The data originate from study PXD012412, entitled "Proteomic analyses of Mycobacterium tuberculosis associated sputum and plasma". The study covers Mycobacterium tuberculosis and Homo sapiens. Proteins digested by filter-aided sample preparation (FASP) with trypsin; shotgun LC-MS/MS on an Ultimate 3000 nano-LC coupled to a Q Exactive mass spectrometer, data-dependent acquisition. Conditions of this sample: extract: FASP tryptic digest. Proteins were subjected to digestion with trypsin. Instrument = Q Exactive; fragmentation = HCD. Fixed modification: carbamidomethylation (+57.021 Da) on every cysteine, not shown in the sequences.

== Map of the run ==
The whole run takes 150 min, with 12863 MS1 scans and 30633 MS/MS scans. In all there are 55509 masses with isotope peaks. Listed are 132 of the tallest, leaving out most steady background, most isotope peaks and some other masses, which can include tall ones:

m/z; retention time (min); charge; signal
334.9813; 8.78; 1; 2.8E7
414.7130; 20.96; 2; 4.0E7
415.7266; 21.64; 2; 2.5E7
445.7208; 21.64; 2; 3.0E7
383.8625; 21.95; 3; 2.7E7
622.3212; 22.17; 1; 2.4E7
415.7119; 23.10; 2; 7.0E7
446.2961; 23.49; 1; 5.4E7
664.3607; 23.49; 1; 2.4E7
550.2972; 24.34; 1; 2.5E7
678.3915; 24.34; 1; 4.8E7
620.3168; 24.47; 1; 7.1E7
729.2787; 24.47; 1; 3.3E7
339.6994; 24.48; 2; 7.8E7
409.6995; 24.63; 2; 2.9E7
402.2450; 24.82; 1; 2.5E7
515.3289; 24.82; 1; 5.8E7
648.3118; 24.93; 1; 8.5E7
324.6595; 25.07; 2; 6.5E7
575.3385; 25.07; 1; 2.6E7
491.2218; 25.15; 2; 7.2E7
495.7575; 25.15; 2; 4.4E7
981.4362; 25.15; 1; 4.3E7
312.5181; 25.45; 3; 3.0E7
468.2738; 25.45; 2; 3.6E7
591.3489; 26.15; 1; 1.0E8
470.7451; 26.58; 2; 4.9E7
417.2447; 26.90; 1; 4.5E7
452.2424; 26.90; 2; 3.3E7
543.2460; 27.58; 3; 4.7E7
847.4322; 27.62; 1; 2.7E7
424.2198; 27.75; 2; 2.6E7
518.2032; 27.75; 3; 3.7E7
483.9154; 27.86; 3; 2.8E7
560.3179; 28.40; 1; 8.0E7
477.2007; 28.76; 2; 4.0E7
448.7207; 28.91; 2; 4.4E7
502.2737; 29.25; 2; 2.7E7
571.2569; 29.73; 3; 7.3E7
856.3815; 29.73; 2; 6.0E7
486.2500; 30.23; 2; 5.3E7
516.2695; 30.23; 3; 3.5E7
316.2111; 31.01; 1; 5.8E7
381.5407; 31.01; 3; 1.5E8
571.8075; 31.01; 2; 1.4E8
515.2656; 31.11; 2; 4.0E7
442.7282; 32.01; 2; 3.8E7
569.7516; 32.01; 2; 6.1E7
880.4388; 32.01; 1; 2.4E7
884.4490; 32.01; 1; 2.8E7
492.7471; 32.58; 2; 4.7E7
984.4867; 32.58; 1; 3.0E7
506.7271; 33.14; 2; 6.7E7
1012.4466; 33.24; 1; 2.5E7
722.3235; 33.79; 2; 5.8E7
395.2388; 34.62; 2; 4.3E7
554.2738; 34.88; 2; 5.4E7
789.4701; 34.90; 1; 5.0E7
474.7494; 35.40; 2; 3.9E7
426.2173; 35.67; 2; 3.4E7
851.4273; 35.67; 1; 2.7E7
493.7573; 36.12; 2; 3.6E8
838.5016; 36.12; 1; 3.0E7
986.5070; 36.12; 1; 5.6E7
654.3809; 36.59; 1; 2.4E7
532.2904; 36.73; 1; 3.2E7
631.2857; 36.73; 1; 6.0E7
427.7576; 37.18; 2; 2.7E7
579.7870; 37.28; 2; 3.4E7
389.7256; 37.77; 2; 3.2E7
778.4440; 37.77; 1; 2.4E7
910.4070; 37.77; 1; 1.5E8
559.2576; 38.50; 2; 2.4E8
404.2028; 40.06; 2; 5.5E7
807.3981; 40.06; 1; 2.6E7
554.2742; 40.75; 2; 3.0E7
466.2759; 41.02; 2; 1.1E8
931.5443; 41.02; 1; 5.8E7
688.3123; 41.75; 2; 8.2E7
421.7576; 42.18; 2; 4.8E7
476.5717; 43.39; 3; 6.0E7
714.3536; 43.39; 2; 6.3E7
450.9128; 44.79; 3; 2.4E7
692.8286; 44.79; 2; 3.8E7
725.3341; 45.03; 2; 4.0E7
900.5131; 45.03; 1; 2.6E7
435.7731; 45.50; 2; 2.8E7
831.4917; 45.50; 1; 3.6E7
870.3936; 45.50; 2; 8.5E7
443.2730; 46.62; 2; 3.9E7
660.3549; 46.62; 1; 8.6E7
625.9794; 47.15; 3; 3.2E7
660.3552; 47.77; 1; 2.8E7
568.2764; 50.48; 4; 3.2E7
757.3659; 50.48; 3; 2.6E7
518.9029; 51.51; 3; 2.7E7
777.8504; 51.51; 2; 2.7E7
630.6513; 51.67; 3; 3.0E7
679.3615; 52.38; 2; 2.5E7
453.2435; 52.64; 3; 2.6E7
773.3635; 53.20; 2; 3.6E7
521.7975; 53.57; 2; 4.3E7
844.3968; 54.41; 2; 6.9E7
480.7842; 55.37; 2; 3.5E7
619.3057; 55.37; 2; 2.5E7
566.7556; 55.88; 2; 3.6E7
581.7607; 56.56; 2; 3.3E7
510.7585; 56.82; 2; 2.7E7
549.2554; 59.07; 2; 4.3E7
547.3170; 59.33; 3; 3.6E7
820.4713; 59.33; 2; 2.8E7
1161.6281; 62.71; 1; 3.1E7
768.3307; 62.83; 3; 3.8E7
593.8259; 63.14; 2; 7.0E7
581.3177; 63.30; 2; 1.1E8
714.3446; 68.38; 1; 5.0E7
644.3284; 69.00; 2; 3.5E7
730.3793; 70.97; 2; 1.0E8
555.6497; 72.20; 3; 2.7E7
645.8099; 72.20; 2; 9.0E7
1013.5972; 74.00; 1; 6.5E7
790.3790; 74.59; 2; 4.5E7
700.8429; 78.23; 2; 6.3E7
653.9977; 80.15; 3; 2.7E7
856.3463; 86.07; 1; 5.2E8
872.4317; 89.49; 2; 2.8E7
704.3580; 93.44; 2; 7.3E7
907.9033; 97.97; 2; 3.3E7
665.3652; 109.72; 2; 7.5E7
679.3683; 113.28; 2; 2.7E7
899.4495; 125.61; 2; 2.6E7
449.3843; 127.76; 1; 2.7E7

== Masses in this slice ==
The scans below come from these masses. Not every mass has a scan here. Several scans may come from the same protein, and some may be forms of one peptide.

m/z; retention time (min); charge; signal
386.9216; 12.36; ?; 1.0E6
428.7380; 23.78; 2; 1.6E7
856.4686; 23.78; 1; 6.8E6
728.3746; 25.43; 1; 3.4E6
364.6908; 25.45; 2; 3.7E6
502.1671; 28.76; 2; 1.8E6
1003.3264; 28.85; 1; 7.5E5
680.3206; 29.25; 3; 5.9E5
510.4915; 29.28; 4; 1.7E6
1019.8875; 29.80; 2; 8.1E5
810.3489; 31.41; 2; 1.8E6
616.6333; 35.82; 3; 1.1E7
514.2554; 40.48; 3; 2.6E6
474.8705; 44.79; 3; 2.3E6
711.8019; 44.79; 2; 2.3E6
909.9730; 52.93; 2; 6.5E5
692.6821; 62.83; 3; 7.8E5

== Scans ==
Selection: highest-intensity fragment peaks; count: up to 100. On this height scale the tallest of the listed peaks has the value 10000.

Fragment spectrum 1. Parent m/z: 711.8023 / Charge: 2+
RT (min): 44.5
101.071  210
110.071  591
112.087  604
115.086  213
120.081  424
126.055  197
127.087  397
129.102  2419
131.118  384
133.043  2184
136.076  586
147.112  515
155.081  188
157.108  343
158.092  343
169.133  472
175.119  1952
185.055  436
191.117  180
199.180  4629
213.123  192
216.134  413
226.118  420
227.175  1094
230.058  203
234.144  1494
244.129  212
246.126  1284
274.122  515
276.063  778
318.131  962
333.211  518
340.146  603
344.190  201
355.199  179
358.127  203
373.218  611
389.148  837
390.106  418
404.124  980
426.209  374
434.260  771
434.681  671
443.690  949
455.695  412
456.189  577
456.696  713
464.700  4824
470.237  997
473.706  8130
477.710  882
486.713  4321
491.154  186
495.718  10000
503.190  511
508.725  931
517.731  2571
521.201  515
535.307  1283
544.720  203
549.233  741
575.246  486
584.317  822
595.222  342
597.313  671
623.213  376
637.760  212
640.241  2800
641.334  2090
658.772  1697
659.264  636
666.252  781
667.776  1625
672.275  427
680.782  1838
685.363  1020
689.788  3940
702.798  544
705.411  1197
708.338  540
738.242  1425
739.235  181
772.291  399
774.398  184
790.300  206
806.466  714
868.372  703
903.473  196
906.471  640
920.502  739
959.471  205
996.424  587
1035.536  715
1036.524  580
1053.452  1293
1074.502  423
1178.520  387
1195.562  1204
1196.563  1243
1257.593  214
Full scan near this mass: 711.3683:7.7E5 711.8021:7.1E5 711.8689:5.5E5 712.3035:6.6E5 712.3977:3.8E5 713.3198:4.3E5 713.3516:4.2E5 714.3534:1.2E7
Interpreted peaks: y9^2 = 517.731, a1 = 133.043, y1 = 175.119, b6 = 738.242, a2 = 246.126, y6 = 685.363, y4-NH3 = 470.237, y9-H2O^2 = 508.725, b3 = 389.148, y5 = 584.317, y3 = 373.218, immonium R-NH3 = 112.087, precursor-H2O^2 = 702.798, b2 = 274.122, y10^2 = 575.246, y1-NH3 = 158.092, y1-H2O = 157.108
Leading candidate: CLDPVDTPNPTR, carrying a calcium ion in place of two protons (+37.947 Da) at an undetermined site
Confidence: very likely
Protein: Antileukoproteinase (SLPI, P03973)

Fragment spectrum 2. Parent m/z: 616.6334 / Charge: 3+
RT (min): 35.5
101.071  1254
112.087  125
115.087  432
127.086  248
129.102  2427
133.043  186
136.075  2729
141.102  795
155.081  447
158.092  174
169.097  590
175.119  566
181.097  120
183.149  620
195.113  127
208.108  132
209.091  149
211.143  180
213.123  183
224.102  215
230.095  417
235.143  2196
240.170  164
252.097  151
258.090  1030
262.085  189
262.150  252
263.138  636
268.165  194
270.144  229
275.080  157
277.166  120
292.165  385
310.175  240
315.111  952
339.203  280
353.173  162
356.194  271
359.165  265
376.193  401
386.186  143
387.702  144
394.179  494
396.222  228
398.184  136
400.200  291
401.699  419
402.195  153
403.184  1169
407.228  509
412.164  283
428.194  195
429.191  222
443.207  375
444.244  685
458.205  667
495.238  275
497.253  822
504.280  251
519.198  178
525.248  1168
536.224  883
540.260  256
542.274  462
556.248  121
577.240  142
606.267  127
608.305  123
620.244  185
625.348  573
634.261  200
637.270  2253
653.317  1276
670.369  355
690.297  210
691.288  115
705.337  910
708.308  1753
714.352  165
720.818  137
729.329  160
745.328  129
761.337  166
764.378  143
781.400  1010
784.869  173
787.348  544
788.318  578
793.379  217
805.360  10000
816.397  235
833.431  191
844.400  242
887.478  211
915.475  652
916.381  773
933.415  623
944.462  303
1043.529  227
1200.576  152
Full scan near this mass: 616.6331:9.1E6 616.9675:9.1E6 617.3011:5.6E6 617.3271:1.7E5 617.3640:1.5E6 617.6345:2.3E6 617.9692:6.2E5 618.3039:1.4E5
Interpreted peaks: y7 = 805.360, immonium Y = 136.075, y5 = 637.270, a2 = 235.143, y6 = 708.308, immonium Q = 101.071, y7^2 = 403.184, int PCGPI = 525.248, int PC = 258.090, int PCG = 315.111, b6 = 705.337, y4 = 536.224, int PA-CO = 141.102, y8-H2O^2 = 458.205, b8 = 915.475, b2 = 263.138, y8 = 933.415, int PI-CO = 183.149, int PA = 169.097, y1 = 175.119, y7-H2O = 787.348, y7-H2O^2 = 394.179, int GP = 155.081, b7^2 = 401.699, int PC-CO = 230.095, y3 = 376.193, int YK = 292.165, int KPCG = 443.207, int PCGP = 412.164, int PIQ = 339.203, y3-NH3 = 359.165, y2 = 262.150, int GP-CO = 127.086, int PAT = 270.144, int GPIQ = 396.222, b9 = 1043.529, y14^2 = 793.379, a8 = 887.478, y6-H2O = 690.297, int CGPI = 428.194, int GPI = 268.165, int TC = 262.085, immonium C(cam) = 133.043, y5-NH3 = 620.244, int PI = 211.143, y4-NH3 = 519.198, y1-NH3 = 158.092, b14-H2O^2 = 784.869, b6^2 = 353.173, y13^2 = 729.329, int CN = 275.080, y11 = 1200.576, int KPC = 386.186, y13-NH3^2 = 720.818, immonium R-NH3 = 112.087
Leading candidate: VYKPCGPIQPATCNSR
Confidence: near certain
Protein: Mucin-5B (MUC5B, Q9HC84)

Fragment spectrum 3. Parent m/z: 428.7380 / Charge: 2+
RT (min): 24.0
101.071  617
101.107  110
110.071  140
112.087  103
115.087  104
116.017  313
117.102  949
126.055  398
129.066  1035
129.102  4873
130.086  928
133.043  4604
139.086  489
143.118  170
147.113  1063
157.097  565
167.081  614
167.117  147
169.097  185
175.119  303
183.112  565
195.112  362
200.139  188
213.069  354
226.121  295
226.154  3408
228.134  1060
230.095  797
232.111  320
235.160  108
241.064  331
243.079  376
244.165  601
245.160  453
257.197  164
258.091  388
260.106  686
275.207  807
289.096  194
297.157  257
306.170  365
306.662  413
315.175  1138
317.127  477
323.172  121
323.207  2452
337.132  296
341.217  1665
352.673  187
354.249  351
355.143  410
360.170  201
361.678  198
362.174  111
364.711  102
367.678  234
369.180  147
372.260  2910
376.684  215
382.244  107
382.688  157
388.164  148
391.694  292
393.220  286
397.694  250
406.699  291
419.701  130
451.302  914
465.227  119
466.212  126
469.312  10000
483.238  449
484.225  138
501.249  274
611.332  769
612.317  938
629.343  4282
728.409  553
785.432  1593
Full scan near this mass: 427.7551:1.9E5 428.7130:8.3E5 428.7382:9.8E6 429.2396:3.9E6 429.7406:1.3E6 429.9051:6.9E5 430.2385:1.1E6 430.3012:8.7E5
Interpreted peaks: y4 = 469.312, y1-H2O = 129.102, immonium C(cam) = 133.043, y5 = 629.343, int PK = 226.154, y3 = 372.260, int PPK = 323.207, y7 = 785.432, y5^2 = 315.175, y1 = 147.113, b3 = 228.134, b2 = 129.066, y5-NH3 = 612.317, y1-NH3 = 130.086, y4-H2O = 451.302, y2 = 275.207, int CP-CO = 230.095, int VC = 260.106, a2 = 101.071, int GV = 157.097, y6 = 728.409, int GVC = 317.127, int CPPK = 483.238, y5-NH3^2 = 306.662, int CPP = 355.143, int CP = 258.091, int PP = 195.112, y3-H2O = 354.249, int VC-CO = 232.111, y7^2 = 393.220, a4 = 360.170, a3 = 200.139, y2-H2O = 257.197, b4 = 388.164, int PP-CO = 167.117, immonium K = 101.107, y4^2 = 235.160, y6^2 = 364.711
Leading candidate: AGVCPPKK
Confidence: near certain
Protein: Antileukoproteinase (SLPI, P03973)

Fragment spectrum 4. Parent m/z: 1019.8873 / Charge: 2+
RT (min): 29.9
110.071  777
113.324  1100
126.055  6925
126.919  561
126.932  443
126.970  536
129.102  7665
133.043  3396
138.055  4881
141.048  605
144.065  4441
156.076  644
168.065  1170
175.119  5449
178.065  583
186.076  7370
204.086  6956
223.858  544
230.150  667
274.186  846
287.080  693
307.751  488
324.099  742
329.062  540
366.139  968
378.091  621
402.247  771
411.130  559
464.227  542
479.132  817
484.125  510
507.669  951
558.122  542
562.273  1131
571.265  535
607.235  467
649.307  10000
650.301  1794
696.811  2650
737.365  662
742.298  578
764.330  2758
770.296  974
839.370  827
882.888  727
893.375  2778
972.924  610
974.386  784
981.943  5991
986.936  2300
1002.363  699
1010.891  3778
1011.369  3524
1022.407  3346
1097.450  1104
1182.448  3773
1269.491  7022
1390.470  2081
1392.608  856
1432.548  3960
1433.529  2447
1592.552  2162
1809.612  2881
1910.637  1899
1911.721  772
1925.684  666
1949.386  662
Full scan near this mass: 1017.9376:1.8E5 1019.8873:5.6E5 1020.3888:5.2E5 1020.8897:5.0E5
Interpreted peaks: y5 = 649.307, y10 = 1269.491, y1 = 175.119, y11 = 1432.548, precursor-H2O^2 = 1010.891, y9 = 1182.448, precursor-NH3^2 = 1011.369, immonium C(cam) = 133.043, y8 = 1022.407, y14 = 1809.612, y7 = 893.375, y6 = 764.330, y12 = 1592.552, b11 = 1390.470, y4 = 562.273, b6 = 770.296, y2 = 274.186, y3 = 402.247, int CY = 324.099, b2 = 230.150, int GCC = 378.091, a6 = 742.298, int CYS = 411.130, b5 = 607.235
Leading candidate: KTGCCYSCEEDSCQVR
Confidence: near certain
Protein: Mucin-5B (MUC5B, Q9HC84)

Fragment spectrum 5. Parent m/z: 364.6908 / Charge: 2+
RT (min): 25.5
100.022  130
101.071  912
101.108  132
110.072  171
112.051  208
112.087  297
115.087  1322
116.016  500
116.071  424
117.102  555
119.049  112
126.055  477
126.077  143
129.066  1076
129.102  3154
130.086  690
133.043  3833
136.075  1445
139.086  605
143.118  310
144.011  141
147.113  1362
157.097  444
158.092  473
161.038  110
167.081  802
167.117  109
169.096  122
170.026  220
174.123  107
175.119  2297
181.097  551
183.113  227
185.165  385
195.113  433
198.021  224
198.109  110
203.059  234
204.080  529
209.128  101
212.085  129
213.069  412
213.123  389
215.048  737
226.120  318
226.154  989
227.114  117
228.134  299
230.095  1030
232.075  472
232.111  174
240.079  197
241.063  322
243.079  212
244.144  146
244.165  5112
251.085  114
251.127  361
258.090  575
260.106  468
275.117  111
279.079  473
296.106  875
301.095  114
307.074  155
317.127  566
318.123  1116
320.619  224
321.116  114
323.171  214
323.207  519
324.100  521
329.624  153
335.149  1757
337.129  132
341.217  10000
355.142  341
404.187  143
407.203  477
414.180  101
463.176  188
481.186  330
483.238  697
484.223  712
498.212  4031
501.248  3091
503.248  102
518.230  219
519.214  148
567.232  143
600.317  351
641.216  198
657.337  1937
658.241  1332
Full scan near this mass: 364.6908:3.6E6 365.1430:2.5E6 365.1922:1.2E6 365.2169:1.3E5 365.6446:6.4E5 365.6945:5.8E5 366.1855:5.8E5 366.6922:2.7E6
Against scan 3, the neutral mass is about 128.09 Da lighter. Shared peaks include that scan's b2, b3 and y1. Shifted by that mass, divided by the ion's charge: that scan's y3 to 244.165 (y2 here), y4 to 341.217 (y3 here), y5 to 501.248 (y4 here), y5^2 to 251.127 (y4^2 here), y6 to 600.317 (y5 here).
Interpreted peaks: y3 = 341.217, y2 = 244.165, immonium C(cam) = 133.043, y1-H2O = 129.102, y4 = 501.248, y6 = 657.337, y1 = 147.113, b2 = 129.066, y2-H2O = 226.154, a2 = 101.071, y4-NH3 = 484.223, y4-H2O = 483.238, y1-NH3 = 130.086, int GVC = 317.127, y3-H2O = 323.207, y4^2 = 251.127, y5 = 600.317, int CPP = 355.142, b3 = 228.134, immonium K = 101.108, int GVCP = 414.180
Leading candidate: AGVCPPK
Confidence: near certain
Protein: Antileukoproteinase (SLPI, P03973)

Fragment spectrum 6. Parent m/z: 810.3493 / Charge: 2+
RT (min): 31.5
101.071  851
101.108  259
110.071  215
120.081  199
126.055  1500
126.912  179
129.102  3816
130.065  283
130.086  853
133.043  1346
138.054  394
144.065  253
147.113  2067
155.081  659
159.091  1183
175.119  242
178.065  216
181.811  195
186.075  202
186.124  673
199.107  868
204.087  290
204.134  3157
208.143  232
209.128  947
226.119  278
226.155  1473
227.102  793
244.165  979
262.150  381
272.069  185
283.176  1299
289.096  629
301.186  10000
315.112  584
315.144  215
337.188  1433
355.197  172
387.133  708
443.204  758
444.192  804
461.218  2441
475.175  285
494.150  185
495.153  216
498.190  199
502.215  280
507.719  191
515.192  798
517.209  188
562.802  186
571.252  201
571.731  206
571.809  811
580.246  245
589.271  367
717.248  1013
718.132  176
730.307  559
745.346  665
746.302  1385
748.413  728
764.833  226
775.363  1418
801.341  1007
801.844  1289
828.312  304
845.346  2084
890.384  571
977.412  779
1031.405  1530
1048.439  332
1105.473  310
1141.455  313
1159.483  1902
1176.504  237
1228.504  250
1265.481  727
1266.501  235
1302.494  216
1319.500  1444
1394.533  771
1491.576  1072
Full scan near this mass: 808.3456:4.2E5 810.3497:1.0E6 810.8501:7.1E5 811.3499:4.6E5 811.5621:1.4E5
Interpreted peaks: y3 = 301.186, y1-H2O = 129.102, y2 = 204.134, y4 = 461.218, b7 = 845.346, y1 = 147.113, b9 = 1159.483, b2 = 226.155, b10 = 1319.500, b3-H2O = 337.188, y6 = 775.363, y12^2 = 746.302, immonium C(cam) = 133.043, y3-H2O = 283.176, precursor-NH3^2 = 801.844, immonium W = 159.091, y12 = 1491.576, int PECQSD = 717.248, precursor-H2O^2 = 801.341, b2-NH3 = 209.128, int PE-CO = 199.107, y1-NH3 = 130.086, immonium Q = 101.071, y4-NH3 = 444.192, int PECQ = 515.192, int PE = 227.102, y8 = 977.412, y11 = 1394.533, y4-H2O = 443.204, int PEC = 387.133, y2-H2O = 186.124, int PG = 155.081, int CQ = 289.096, int CPG = 315.112, y7 = 890.384, b6 = 730.307, y5 = 589.271, b9-H2O = 1141.455, y9 = 1105.473, b7-NH3 = 828.312, int WQC = 475.175, a1 = 101.108, b9^2 = 580.246, b2-H2O = 208.143, b10-NH3 = 1302.494, int WQ = 315.144, b9-NH3^2 = 571.731, b3 = 355.197
Leading candidate: KPECQSDWQCPGK
Confidence: near certain
Protein: Antileukoproteinase (SLPI, P03973)

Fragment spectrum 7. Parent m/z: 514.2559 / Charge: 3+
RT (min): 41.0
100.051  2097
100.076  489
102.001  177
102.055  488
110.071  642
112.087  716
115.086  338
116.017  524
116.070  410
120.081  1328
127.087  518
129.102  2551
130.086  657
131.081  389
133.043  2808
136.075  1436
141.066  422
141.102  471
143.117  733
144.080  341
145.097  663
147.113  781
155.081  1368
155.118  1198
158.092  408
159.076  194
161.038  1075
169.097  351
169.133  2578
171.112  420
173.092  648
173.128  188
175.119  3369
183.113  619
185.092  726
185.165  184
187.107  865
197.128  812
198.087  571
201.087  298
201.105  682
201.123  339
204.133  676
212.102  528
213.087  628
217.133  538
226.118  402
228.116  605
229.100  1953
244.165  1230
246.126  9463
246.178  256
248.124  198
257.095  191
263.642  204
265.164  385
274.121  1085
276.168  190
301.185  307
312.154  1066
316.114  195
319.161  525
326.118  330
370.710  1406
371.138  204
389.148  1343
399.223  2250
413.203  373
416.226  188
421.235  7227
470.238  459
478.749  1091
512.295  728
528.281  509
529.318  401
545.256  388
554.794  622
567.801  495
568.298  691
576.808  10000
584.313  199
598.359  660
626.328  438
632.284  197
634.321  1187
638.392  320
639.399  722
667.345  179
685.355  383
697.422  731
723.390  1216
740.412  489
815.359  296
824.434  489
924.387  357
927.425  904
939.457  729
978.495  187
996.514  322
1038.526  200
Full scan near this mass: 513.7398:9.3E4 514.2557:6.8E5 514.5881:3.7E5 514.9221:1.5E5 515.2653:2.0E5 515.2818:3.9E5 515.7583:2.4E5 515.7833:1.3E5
Relative to scan 1, the neutral mass is about 118.16 Da heavier. The peaks in common include scan 1's b2, b3 and y1. Moved by the same mass, divided by the ion's charge: that scan's y9^2 to 576.808 (y10^2 here), y10^2 to 634.321 (y11^2 here).
Interpreted peaks: y10^2 = 576.808, a2 = 246.126, y7^2 = 421.235, y1 = 175.119, a1 = 133.043, int PV-CO = 169.133, y6^2 = 370.710, b3 = 389.148, y6-NH3 = 723.390, y11^2 = 634.321, y8^2 = 478.749, b2 = 274.121, int DPV = 312.154, int PV = 197.128, y8-NH3 = 939.457, y4-NH3 = 512.295, int DP-CO = 185.092, immonium R-NH3 = 112.087, y10-NH3^2 = 568.298, int DP = 213.087, int PN = 212.102, y9^2 = 528.281, y10-H2O^2 = 567.801, y6 = 740.412, y7-NH3 = 824.434, y8-NH3^2 = 470.238, y1-NH3 = 158.092, y4 = 529.318, y4^2 = 265.164, int PVDT = 413.203, b3-H2O = 371.138, y9-NH3 = 1038.526
Leading candidate: CLDPVDTPNPTRR
Confidence: near certain
Protein: Antileukoproteinase (SLPI, P03973)

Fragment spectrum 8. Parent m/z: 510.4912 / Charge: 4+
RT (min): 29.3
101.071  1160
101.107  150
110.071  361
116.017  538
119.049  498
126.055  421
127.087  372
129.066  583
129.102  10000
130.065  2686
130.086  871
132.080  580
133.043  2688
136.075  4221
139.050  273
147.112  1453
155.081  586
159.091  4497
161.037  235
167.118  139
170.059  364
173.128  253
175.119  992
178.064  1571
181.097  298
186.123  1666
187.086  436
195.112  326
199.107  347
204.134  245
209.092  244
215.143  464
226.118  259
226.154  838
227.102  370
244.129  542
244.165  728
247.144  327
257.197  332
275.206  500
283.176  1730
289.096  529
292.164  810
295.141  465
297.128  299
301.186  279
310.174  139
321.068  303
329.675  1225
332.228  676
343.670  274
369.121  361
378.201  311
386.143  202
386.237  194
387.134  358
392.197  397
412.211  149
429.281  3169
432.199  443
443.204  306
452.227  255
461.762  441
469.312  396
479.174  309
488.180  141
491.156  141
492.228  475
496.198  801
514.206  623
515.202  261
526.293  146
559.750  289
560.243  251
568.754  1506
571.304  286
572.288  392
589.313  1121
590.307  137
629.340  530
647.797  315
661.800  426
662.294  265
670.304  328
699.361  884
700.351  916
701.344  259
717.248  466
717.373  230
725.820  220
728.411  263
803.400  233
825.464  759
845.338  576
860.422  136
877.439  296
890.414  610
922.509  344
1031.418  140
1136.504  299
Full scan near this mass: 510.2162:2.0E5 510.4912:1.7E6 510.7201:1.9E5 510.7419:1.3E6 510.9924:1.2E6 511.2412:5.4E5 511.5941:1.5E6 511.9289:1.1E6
Interpreted peaks: y1-H2O = 129.102, immonium W = 159.091, immonium Y = 136.075, y4 = 429.281, immonium C(cam) = 133.043, int PGK = 283.176, b9^2 = 568.754, y1 = 147.112, immonium Q = 101.071, y5 = 589.313, y6-NH3 = 700.351, y1-NH3 = 130.086, b2 = 292.164, y3 = 332.228, y2 = 275.206, int PECQSD = 717.248, y4^2 = 215.143, b10^2 = 661.800, y5-NH3 = 572.288, int PEC-H2O = 369.121, int PEC = 387.134, y2-H2O = 257.197, int CPGK = 443.204, b9 = 1136.504, b9-H2O^2 = 559.750, y7^2 = 452.227, b9-NH3^2 = 560.243, y6 = 717.373, b11^2 = 725.820, immonium K = 101.107, int CQSD = 491.156
Leading candidate: YKKPECQSDWQCPGKK
Confidence: near certain
Protein: Antileukoproteinase (SLPI, P03973)

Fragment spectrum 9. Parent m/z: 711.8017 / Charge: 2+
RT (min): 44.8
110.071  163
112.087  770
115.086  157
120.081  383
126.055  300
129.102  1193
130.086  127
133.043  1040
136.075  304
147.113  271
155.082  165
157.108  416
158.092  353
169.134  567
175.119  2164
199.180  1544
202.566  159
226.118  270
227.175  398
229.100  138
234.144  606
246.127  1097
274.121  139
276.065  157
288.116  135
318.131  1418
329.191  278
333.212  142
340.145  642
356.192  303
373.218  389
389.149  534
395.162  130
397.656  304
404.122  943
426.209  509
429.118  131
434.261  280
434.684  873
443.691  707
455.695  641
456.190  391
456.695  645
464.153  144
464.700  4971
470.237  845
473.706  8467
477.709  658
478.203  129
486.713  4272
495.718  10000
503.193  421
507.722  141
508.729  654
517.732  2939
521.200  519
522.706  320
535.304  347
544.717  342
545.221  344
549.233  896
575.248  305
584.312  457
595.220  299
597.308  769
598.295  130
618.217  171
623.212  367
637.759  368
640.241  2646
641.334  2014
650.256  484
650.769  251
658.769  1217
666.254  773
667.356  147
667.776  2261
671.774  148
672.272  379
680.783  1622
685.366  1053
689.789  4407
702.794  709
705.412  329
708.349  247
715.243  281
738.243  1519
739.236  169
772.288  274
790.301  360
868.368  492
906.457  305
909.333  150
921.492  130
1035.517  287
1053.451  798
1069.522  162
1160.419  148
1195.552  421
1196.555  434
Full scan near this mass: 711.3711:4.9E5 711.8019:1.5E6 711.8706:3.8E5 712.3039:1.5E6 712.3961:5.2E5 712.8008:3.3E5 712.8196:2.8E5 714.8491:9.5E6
Same precursor as scan 1 and at about the same time. Shared peaks include scan 1's b3, b6, y1, y3, y5, y6, y9^2 and y10^2.
Interpreted peaks: y9^2 = 517.732, y1 = 175.119, b6 = 738.243, a2 = 246.127, y6 = 685.366, a1 = 133.043, y4-NH3 = 470.237, immonium R-NH3 = 112.087, precursor-H2O^2 = 702.794, y9-H2O^2 = 508.729, b3 = 389.149, y5 = 584.312, y1-H2O = 157.108, y3 = 373.218, y1-NH3 = 158.092, y10^2 = 575.248, y3-NH3 = 356.192, y6-H2O = 667.356, b2 = 274.121
Leading candidate: CLDPVDTPNPTR + a calcium ion in place of two protons (+37.947 Da) (site open)
Confidence: very likely
Protein: Antileukoproteinase (SLPI, P03973)

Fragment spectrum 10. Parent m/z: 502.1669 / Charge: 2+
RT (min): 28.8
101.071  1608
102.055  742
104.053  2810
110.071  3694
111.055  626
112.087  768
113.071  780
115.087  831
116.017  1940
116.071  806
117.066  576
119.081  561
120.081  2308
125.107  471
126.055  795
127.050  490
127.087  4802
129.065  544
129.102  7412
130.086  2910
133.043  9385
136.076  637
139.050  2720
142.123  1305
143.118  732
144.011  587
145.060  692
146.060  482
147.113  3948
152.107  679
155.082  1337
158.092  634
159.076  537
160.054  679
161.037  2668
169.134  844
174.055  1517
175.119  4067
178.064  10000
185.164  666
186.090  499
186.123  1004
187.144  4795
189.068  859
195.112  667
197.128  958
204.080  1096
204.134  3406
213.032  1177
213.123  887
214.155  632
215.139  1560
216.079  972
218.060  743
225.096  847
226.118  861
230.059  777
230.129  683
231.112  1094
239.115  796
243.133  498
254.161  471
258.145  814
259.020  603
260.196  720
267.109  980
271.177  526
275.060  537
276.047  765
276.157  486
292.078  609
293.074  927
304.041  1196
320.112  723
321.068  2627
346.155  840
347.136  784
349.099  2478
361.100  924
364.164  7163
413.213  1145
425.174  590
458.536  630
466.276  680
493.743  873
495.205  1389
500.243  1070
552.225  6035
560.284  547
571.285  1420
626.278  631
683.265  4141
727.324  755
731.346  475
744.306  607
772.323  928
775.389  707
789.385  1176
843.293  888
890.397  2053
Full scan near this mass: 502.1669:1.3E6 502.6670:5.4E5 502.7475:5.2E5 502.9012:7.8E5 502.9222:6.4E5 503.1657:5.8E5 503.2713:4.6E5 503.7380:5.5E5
Interpreted peaks: a1 = 133.043, y1-H2O = 129.102, y3 = 364.164, y5 = 552.225, y6 = 683.265, y1 = 147.113, y2 = 204.134, y1-NH3 = 130.086, immonium M = 104.053, b2 = 321.068, int CMG = 349.099, y4 = 495.205, y2-H2O = 186.123, a2 = 293.074, y7 = 843.293, y3-H2O = 346.155, y3-NH3 = 347.136
Leading candidate: CCMGMCGK
Confidence: near certain
Protein: Antileukoproteinase (SLPI, P03973)

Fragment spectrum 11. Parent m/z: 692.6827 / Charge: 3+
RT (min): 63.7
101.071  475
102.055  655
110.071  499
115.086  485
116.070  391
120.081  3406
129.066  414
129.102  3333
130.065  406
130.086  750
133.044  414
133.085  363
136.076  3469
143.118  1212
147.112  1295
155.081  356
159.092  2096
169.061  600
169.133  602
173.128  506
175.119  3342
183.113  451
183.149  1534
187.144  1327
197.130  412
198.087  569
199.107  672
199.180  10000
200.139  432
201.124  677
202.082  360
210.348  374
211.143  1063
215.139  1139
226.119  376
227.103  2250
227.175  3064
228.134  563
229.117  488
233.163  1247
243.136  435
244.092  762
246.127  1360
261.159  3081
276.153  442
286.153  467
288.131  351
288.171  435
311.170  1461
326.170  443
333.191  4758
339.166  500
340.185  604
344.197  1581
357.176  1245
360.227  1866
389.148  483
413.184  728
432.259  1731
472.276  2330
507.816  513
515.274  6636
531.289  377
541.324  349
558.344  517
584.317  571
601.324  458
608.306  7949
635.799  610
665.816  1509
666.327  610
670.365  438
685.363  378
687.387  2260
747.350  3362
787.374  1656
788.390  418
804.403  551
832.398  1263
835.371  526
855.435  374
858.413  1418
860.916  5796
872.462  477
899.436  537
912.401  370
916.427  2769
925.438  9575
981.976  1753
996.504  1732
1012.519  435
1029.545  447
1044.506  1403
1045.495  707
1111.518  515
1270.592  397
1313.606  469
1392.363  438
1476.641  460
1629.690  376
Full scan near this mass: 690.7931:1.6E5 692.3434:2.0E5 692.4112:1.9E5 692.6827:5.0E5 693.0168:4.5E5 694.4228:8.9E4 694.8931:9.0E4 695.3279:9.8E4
Interpreted peaks: a2 = 199.180, y16^2 = 925.438, y10^2 = 608.306, y8^2 = 515.274, y15^2 = 860.916, immonium Y = 136.076, y12^2 = 747.350, y1 = 175.119, b2 = 227.175, y16-H2O^2 = 916.427, y5 = 687.387, y17^2 = 981.976, y5^2 = 344.197, y11^2 = 665.816, y14^2 = 832.398, int IEGG = 357.176, int EGG = 244.092, int DL-CO = 201.124, immonium E = 102.055, int LN = 228.134, y7-NH3 = 899.436, y4 = 558.344, int DL = 229.117, immonium Q = 101.071, y11-NH3 = 1313.606, y2-NH3 = 286.153, y8 = 1029.545, y5-NH3 = 670.365, y8-NH3 = 1012.519, int LN-CO = 200.139, y4-NH3 = 541.324
Leading candidate: IIEGGIYDADLNDERVQR
Confidence: near certain
Protein: Cystatin-SA (CST2, P09228)

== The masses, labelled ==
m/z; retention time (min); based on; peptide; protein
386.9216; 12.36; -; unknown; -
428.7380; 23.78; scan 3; AGVCPPKK; SLPI
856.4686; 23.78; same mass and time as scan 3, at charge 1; AGVCPPKK; SLPI
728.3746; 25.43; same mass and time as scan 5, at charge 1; AGVCPPK; SLPI
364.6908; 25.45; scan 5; AGVCPPK; SLPI
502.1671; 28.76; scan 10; CCMGMCGK; SLPI
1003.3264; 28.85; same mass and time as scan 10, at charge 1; CCMGMCGK; SLPI
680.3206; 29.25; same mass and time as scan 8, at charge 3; YKKPECQSDWQCPGKK; SLPI
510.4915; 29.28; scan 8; YKKPECQSDWQCPGKK; SLPI
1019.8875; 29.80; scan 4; KTGCCYSCEEDSCQVR; MUC5B
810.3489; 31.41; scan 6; KPECQSDWQCPGK; SLPI
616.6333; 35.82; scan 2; VYKPCGPIQPATCNSR; MUC5B
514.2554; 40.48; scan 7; CLDPVDTPNPTRR; SLPI
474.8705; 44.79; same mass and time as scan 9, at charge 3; CLDPVDTPNPTR + a calcium ion in place of two protons (+37.947 Da) (site open); SLPI
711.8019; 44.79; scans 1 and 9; CLDPVDTPNPTR with a calcium ion in place of two protons (+37.947 Da); the site is not settled; SLPI
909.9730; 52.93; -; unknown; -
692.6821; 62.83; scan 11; IIEGGIYDADLNDERVQR; CST2

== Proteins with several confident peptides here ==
- Scans 1, 3, 5, 6, 7, 8, 9 and 10: 7 peptides of Antileukoproteinase (SLPI, P03973). These scans cover residues 32-39, 46-61, 72-84 and 117-124 of its 132 residues.
- Scans 2 and 4: 2 peptides of Mucin-5B (MUC5B, Q9HC84). These scans cover residues 5364-5379 and 5646-5661 of its 5762 residues.